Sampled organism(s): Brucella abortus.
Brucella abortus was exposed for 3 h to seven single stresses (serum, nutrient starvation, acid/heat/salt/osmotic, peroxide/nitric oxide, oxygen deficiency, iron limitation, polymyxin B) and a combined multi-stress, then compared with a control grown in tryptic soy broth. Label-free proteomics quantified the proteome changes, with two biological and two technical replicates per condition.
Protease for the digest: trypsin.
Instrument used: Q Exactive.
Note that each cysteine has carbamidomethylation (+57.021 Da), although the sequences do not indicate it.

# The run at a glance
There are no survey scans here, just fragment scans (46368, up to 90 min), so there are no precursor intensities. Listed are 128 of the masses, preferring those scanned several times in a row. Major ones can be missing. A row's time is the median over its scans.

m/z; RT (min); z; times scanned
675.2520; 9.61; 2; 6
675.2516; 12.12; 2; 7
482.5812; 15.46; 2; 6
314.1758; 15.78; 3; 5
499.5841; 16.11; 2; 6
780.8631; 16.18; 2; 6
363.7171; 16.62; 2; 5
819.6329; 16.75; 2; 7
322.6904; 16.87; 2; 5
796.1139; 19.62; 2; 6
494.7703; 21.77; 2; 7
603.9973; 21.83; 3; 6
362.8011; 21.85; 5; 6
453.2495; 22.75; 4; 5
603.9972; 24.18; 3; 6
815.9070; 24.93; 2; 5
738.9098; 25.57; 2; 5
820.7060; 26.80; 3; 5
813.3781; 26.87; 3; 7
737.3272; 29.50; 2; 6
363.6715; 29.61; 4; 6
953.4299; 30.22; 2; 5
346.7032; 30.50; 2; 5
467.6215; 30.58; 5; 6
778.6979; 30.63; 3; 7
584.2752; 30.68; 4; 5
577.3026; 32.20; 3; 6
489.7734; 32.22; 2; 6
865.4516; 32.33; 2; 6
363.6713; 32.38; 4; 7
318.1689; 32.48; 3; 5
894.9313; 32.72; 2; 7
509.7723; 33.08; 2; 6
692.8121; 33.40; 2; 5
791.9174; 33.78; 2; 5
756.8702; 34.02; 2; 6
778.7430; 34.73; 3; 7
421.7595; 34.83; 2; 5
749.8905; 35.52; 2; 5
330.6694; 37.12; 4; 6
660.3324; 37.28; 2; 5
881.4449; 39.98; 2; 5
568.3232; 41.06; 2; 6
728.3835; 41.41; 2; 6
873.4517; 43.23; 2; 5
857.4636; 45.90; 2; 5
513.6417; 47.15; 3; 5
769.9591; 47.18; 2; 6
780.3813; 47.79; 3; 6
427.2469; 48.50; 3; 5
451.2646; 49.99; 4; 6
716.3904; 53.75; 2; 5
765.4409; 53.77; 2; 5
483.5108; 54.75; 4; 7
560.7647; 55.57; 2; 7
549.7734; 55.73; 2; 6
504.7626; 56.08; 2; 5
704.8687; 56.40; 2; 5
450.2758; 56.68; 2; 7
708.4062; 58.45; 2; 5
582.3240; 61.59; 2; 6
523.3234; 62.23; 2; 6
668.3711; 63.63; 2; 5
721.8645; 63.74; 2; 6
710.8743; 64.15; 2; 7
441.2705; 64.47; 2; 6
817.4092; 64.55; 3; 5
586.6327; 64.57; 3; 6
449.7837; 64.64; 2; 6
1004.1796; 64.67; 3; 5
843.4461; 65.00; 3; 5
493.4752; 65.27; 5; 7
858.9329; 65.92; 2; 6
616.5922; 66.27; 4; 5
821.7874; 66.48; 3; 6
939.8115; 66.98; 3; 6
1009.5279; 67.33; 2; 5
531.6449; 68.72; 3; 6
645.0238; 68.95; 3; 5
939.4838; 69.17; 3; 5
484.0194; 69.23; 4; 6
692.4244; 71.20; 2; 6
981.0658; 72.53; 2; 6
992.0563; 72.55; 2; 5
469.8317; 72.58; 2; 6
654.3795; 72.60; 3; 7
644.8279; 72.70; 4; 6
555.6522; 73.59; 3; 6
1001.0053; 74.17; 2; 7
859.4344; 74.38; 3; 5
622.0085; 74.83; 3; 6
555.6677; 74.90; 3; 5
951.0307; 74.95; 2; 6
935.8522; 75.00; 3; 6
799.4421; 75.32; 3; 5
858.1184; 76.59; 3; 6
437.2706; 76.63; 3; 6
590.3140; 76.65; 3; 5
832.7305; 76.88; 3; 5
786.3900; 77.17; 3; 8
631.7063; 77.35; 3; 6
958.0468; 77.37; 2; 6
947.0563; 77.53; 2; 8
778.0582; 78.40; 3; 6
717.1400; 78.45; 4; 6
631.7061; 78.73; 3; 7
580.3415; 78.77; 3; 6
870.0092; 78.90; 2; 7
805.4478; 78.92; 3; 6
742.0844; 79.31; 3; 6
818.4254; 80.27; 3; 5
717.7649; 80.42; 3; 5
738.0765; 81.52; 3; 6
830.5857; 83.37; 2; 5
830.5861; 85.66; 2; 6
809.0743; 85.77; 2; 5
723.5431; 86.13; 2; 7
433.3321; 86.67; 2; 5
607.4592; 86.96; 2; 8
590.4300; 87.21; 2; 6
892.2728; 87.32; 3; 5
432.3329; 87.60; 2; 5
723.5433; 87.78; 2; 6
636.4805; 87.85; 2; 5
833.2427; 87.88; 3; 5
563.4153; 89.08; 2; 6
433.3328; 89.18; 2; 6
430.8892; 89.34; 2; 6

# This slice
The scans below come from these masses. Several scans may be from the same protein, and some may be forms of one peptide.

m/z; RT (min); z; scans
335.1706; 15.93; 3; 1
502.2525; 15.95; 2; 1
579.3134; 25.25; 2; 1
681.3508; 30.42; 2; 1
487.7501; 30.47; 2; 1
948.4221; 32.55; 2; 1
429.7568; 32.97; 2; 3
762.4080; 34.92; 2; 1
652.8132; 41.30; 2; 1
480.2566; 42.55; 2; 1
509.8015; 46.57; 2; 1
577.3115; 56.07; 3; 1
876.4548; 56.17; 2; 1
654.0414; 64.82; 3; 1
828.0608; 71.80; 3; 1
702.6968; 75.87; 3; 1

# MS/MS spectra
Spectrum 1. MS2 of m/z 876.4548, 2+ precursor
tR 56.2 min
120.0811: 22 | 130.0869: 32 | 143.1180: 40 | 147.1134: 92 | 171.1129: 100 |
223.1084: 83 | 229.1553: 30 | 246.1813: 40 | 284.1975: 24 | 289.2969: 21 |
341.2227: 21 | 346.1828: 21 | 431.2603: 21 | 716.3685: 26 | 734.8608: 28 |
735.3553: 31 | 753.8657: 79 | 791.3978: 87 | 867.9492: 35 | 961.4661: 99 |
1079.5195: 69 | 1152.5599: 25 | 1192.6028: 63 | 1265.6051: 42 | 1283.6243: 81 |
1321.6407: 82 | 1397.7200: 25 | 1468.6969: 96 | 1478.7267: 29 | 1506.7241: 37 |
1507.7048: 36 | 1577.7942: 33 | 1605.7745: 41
Annotated peaks:
* 130.09 = y1-NH3
* 143.12 = a2
* 147.11 = y1
* 171.11 = b2
* 229.16 = y2-NH3
* 246.18 = y2
* 284.20 = b3
* 341.22 = b4
* 431.26 = y4
* 734.86 = y14++
* 791.40 = y15++
* 867.95 = prec-NH3++
* 1079.52 = b11
* 1192.60 = b12
* 1265.61 = y12-H2O
* 1283.62 = y12
* 1321.64 = b13
* 1468.70 = y14
* 1478.73 = a15
* 1506.72 = b15
* 1577.79 = a16
* 1605.77 = b16
Match: AVIGQMETGAVLENAVK and a sodium ion in place of a proton (+21.982 Da), position not fixed by the fragments
Estimated probability: 0.90
Also possible: none

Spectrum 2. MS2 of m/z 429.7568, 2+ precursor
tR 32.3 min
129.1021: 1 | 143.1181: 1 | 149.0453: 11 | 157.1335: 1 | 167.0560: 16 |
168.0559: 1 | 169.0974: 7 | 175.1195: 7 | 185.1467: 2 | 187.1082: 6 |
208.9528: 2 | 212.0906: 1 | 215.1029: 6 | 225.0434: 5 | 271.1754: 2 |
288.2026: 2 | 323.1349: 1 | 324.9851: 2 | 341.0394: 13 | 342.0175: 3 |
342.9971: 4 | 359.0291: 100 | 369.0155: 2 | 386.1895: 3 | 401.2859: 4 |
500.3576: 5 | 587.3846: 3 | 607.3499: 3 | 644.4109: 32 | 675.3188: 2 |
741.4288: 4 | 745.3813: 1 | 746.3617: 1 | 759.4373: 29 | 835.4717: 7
Annotated peaks:
* 175.12 = y1
* 187.11 = a2
* 215.10 = b2
* 271.18 = y2-NH3
* 288.20 = y2
* 401.29 = y3
* 500.36 = y4
* 587.38 = y5
* 644.41 = y6
* 741.43 = y7-H2O
* 759.44 = y7
Match: VDGSVIIR
Estimated probability: 0.99
Also possible: none

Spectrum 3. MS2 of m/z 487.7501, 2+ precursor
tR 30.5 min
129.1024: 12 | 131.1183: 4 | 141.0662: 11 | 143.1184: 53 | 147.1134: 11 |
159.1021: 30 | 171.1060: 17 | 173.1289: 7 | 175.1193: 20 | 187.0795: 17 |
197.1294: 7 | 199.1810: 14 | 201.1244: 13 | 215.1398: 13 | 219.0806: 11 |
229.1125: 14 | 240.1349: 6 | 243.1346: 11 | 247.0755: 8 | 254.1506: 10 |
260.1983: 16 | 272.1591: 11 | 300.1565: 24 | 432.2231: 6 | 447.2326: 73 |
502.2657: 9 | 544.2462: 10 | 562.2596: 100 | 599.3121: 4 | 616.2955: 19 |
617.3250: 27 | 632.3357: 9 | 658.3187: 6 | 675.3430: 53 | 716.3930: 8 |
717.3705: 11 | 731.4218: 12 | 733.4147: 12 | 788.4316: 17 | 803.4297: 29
Annotated peaks:
* 175.12 = y1
* 272.16 = a3
* 300.16 = b3
* 447.23 = y4
* 544.25 = y5-H2O
* 562.26 = y5
* 658.32 = y6-NH3
* 675.34 = y6
* 788.43 = y7
Match: ADLLDGTNR
Estimated probability: 0.99
Also possible: none

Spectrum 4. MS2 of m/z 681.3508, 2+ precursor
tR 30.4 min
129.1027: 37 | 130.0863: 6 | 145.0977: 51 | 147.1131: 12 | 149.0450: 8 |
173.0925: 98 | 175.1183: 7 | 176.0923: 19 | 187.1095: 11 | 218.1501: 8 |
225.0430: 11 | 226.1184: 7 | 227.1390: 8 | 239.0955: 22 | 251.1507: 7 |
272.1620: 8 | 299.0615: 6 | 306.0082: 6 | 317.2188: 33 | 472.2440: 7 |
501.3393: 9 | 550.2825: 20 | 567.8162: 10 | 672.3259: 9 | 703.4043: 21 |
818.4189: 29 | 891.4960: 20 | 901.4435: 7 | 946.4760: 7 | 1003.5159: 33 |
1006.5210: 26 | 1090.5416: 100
Annotated peaks:
* 129.10 = y1-H2O
* 130.09 = y1-NH3
* 145.10 = a2
* 147.11 = y1
* 173.09 = b2
* 187.11 = internal VS
* 272.16 = b3
* 317.22 = y3
* 501.34 = y5
* 703.40 = y7
* 818.42 = y8
* 946.48 = y9
* 1003.52 = y10
* 1090.54 = y11
Match: TAVSGQDSDLAAVK
Estimated probability: 0.99
Also possible: none

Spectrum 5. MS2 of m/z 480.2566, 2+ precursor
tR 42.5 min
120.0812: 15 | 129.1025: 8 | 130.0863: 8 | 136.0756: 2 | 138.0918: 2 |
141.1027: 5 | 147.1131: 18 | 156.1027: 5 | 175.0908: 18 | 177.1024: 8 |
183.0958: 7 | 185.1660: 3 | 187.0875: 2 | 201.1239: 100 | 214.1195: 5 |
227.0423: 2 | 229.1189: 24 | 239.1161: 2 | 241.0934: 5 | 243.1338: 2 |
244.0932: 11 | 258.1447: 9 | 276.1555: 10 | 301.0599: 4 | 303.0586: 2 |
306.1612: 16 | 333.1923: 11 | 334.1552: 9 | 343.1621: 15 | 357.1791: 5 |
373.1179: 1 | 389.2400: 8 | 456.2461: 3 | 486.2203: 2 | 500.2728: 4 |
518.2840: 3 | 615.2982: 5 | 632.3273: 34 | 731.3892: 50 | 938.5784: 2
Annotated peaks:
* 129.10 = y1-H2O
* 130.09 = y1-NH3
* 147.11 = y1
* 201.12 = a2
* 214.12 = internal VN
* 229.12 = b2
* 243.13 = internal EI
* 244.09 = internal NE
* 258.14 = y2-H2O
* 276.16 = y2
* 343.16 = internal VNE
* 357.18 = internal NEI
* 389.24 = y3
* 456.25 = internal LVNE
* 486.22 = internal NEIE
* 500.27 = y4-H2O
* 518.28 = y4
* 615.30 = y5-NH3
* 632.33 = y5
* 731.39 = y6
Match: DLVNEIEK
Estimated probability: 0.99
Also possible: none

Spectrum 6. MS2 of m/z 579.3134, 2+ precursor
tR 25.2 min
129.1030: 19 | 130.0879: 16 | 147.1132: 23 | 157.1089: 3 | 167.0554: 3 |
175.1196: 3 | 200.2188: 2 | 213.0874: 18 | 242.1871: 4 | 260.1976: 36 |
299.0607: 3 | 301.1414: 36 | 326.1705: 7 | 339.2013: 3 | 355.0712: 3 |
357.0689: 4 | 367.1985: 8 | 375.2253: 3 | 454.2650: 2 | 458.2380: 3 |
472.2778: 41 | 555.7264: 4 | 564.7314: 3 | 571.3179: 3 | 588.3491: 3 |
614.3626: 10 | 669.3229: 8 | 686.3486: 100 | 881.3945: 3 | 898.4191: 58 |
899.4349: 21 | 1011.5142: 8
Annotated peaks:
* 129.10 = y1-H2O
* 130.09 = y1-NH3
* 147.11 = y1
* 213.09 = internal DP
* 242.19 = y2-H2O
* 260.20 = y2
* 326.17 = internal IDP
* 375.23 = y3
* 454.27 = y4-H2O
* 458.24 = b4
* 472.28 = y4
* 571.32 = b5
* 669.32 = b6-NH3
* 686.35 = b6
* 881.39 = b8-NH3
* 1011.51 = b9
Match: RATEIDPDLK
Estimated probability: 0.99
Also possible: none

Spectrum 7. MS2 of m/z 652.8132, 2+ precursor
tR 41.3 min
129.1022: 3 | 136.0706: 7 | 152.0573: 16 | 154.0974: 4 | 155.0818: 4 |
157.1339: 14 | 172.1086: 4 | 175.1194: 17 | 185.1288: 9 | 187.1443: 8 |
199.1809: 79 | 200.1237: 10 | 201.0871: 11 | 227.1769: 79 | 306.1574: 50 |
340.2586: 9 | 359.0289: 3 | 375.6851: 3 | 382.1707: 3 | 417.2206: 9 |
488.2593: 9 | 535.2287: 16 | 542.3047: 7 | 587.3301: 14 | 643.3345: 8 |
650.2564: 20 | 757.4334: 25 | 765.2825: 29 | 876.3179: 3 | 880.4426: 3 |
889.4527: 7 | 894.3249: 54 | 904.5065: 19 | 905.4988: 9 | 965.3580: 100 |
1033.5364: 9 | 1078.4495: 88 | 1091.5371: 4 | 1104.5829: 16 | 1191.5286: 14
Annotated peaks:
* 157.13 = internal LA-CO
* 175.12 = y1
* 185.13 = internal LA
* 199.18 = a2
* 201.09 = internal AE
* 227.18 = b2
* 306.16 = y2
* 340.26 = b3
* 535.23 = y4
* 650.26 = y5
* 765.28 = y6
* 876.32 = y7-H2O
* 894.32 = y7
* 965.36 = y8
* 1078.45 = y9
* 1191.53 = y10
Match: ILLAEDDNDMR
Estimated probability: 0.99
Also possible: none
Apparently also in the isolation window: QAAEFGIVAGGQR, 2+, precursor 652.34. Ions: y4 417.22, y5 488.26, y8 757.43, y10 1033.54, y11 1104.58

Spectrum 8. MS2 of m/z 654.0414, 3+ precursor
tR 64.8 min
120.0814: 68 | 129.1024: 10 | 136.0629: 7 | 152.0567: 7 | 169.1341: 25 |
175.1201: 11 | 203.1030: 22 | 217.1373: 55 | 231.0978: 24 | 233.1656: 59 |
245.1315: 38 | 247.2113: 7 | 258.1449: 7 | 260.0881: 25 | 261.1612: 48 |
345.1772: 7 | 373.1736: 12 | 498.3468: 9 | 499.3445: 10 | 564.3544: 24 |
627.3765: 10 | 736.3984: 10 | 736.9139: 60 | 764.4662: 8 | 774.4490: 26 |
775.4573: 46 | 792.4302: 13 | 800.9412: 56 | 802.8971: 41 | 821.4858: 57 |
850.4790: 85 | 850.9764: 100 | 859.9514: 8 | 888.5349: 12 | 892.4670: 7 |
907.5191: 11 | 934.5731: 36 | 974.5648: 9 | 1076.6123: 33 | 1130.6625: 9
Annotated peaks:
* 120.08 = imm. F
* 175.12 = y1
* 233.17 = a2
* 261.16 = b2
* 564.35 = y4
* 736.40 = y6
* 736.91 = y13++
* 792.43 = y14-NH3++
* 800.94 = y14++
* 850.48 = y15++
* 850.98 = y15++ iso1
* 1130.66 = y10
Match: FLVQGERPLAIGDYIIR
Estimated probability: 0.90
Also possible: none

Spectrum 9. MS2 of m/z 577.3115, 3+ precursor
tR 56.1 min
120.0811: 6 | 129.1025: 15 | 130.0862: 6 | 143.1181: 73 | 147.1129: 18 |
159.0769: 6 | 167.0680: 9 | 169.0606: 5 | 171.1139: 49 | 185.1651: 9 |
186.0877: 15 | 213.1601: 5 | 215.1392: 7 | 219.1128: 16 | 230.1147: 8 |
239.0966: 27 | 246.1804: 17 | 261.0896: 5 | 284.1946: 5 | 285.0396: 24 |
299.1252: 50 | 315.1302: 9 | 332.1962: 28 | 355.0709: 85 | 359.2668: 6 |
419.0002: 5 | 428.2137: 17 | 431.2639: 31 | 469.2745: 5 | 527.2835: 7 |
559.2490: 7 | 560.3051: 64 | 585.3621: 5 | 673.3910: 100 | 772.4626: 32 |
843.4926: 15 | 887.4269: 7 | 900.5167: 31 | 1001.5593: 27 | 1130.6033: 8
Relative to scan 1, the neutral mass is about 21.98 Da lighter. Recurring here: scan 1's b2, b3, y1, y2 and y4.
Annotated peaks:
* 129.10 = y1-H2O
* 130.09 = y1-NH3
* 143.12 = a2
* 147.11 = y1
* 159.08 = internal TG
* 171.11 = b2
* 185.17 = internal VI-CO
* 186.09 = internal GQ
* 213.16 = internal VI
* 230.11 = internal TGA
* 246.18 = y2
* 261.09 = internal ME
* 284.19 = b3
* 315.13 = internal ENA
* 428.21 = internal LENA
* 431.26 = y4
* 469.27 = b5
* 560.31 = y5
* 673.39 = y6
* 772.46 = y7
* 843.49 = y8
* 887.43 = b9
* 900.52 = y9
* 1001.56 = y10
* 1130.60 = y11
Match: AVIGQMETGAVLENAVK
Estimated probability: 0.99
Also possible: none

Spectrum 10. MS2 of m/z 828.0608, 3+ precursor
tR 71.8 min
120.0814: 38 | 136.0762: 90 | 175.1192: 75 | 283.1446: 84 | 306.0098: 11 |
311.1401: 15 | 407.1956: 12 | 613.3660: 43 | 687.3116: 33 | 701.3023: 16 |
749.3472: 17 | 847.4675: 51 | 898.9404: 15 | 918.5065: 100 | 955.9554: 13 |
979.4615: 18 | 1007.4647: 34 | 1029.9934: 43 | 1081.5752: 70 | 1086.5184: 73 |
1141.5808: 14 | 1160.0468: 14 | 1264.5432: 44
Annotated peaks: none
Match: no confident match

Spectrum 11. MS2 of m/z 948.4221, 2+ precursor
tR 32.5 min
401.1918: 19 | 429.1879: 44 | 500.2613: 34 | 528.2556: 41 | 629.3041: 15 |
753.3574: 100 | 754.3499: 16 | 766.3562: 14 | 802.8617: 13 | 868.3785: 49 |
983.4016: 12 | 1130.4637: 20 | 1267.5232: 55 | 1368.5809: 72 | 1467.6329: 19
Annotated peaks:
* 401.19 = a4
* 429.19 = b4
* 500.26 = a5
* 528.26 = b5
* 629.30 = b6
* 753.36 = y7
* 766.36 = b7
* 802.86 = y14++
* 868.38 = y8
* 983.40 = y9
* 1130.46 = y10
* 1267.52 = y11
* 1368.58 = y12
* 1467.63 = y13
Match: AGYHVTHFDN[Deamidated]GASAYER
Estimated probability: 0.98
Also possible: none

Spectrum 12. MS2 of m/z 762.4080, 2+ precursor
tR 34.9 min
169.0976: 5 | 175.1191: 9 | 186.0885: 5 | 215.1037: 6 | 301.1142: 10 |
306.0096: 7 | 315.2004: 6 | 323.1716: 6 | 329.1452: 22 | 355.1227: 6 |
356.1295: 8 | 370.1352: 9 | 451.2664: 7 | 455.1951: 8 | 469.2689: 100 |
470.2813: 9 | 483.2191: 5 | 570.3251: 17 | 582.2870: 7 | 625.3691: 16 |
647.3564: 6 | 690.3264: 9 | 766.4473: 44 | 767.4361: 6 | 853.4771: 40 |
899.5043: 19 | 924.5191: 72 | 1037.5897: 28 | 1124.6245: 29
Annotated peaks:
* 169.10 = internal PA
* 186.09 = internal NA
* 215.10 = b2
* 301.11 = internal DNA
* 315.20 = y3
* 323.17 = internal PGPA
* 329.15 = b3
* 469.27 = y5
* 570.33 = y6
* 582.29 = b6-H2O
* 766.45 = y8
* 853.48 = y9
* 924.52 = y10
* 1037.59 = y11
* 1124.62 = y12
Match: VDNASIASPVTPGPAK
Estimated probability: 0.99
Also possible: none

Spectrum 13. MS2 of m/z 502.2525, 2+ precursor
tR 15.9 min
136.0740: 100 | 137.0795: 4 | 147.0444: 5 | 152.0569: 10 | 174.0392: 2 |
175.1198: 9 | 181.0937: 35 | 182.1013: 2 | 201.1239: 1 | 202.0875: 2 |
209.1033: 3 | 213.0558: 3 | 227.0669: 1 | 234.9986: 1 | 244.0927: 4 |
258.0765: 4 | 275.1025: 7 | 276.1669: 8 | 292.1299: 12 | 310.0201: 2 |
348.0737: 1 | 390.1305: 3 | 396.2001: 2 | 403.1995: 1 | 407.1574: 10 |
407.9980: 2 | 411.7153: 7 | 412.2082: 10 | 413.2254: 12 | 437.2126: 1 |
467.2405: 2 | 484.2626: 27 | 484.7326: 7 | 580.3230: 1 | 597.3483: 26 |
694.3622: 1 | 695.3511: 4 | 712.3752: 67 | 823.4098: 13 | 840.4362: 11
Annotated peaks:
* 136.07 = imm. Y
* 175.12 = y1
* 209.10 = internal AH
* 244.09 = internal QD
* 275.10 = b2-NH3
* 276.17 = y2
* 292.13 = b2
* 390.13 = b3-NH3
* 396.20 = y3-NH3
* 407.16 = b3
* 411.72 = y7-H2O++
* 412.21 = y7-NH3++
* 413.23 = y3
* 437.21 = internal DIAH
* 467.24 = y4-NH3
* 484.26 = y4
* 580.32 = y5-NH3
* 597.35 = y5
* 694.36 = y6-H2O
* 695.35 = y6-NH3
* 712.38 = y6
* 823.41 = y7-NH3
* 840.44 = y7
Match: YQDIAHTR
Estimated probability: 0.99
Also possible: none

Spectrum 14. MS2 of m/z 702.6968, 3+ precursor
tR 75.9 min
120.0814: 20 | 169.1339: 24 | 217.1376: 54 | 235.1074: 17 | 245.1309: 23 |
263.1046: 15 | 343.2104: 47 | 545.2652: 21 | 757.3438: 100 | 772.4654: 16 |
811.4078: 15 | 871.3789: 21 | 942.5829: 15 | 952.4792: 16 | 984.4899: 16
Annotated peaks:
* 120.08 = imm. F
* 217.14 = a2
* 245.13 = b2
* 343.21 = y3
* 545.27 = y5
* 757.34 = y7
* 871.38 = y8
* 952.48 = b9
* 984.49 = y9
Match: IMFITGFAAVALNPDSDAPR
Estimated probability: 0.90
Also possible: none

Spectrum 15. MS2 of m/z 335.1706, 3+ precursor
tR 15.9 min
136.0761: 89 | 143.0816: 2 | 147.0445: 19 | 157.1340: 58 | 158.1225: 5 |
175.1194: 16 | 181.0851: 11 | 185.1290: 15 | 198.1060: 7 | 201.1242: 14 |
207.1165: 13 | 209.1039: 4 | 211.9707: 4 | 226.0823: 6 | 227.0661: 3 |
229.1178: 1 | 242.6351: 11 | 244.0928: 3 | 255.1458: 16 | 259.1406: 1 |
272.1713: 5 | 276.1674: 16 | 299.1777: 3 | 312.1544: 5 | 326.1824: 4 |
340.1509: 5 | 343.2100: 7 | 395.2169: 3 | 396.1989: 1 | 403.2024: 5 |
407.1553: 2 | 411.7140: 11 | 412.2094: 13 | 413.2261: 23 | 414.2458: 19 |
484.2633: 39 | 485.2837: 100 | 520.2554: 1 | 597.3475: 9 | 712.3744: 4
Same neutral mass as scan 13, in a different charge state and at about the same time. Shared peaks include that scan's b3, y1, y2, y3, y4, y5 and y6.
Annotated peaks:
* 136.08 = imm. Y
* 157.13 = internal IA-CO
* 175.12 = y1
* 185.13 = internal IA
* 201.12 = internal DI-CO
* 207.12 = y3++
* 209.10 = internal AH
* 229.12 = internal DI
* 242.64 = y4++
* 244.09 = internal QD
* 259.14 = y2-NH3
* 276.17 = y2
* 299.18 = y5++
* 395.22 = y3-H2O
* 396.20 = y3-NH3
* 407.16 = b3
* 411.71 = y7-H2O++
* 412.21 = y7-NH3++
* 413.23 = y3
* 484.26 = y4
* 597.35 = y5
* 712.37 = y6
Match: YQDIAHTR
Estimated probability: 0.99
Also possible: none

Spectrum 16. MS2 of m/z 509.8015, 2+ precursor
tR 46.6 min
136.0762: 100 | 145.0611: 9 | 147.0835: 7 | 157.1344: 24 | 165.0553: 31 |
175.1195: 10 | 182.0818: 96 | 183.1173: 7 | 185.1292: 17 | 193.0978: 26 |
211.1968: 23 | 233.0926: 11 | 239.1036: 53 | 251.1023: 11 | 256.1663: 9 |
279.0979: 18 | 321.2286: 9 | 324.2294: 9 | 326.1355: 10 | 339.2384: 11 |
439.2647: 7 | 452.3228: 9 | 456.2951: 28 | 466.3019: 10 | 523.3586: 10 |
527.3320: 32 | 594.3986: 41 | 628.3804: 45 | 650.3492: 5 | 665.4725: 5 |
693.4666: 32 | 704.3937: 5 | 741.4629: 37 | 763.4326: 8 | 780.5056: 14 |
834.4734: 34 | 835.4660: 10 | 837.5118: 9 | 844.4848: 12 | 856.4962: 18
Annotated peaks: none
Match: unknown

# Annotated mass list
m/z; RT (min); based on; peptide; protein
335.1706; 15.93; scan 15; YQDIAHTR; Dehydratase, IlvD/Edd family (Q579F7)
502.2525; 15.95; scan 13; YQDIAHTR; Dehydratase, IlvD/Edd family (Q579F7)
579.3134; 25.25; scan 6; RATEIDPDLK; cpdR
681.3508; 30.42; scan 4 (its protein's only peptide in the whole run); TAVSGQDSDLAAVK; xylF (rests on one peptide)
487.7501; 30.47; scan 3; ADLLDGTNR; LysM domain protein (Q57ES6)
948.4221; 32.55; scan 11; AGYHVTHFDN[Deamidated]GASAYER; cpdR
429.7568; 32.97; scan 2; VDGSVIIR; LysM domain protein (Q57ES6)
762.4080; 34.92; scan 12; VDNASIASPVTPGPAK; LysM domain protein (Q57ES6)
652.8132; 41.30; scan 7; ILLAEDDNDMR; cpdR
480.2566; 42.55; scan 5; DLVNEIEK; cpdR
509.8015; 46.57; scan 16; unknown; -
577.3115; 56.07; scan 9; AVIGQMETGAVLENAVK; Dehydratase, IlvD/Edd family (Q579F7)
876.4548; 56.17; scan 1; AVIGQMETGAVLENAVK with a sodium ion in place of a proton (+21.982 Da); the site is not settled; Dehydratase, IlvD/Edd family (Q579F7)
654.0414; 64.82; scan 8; FLVQGERPLAIGDYIIR; LysM domain protein (Q57ES6)
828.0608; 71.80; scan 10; unknown; -
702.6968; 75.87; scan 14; IMFITGFAAVALNPDSDAPR; cpdR

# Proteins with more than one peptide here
- Scans 1, 9, 13 and 15: 2 peptides of Dehydratase, IlvD/Edd family (BruAb2_0293, Q579F7). These scans cover residues 570-594 of its 601 residues.
- Scans 2, 3, 8 and 12: 4 peptides of LysM domain protein (BruAb1_0463, Q57ES6). These scans cover residues 36-51, 262-287 and 334-341 of its 404 residues.
- Scans 5, 6, 7, 11 and 14: 5 peptides of Response regulator receiver protein CpdR (cpdR, Q2YIF7). These scans cover residues 4-14, 24-40, 66-95 and 108-115 of its 120 residues.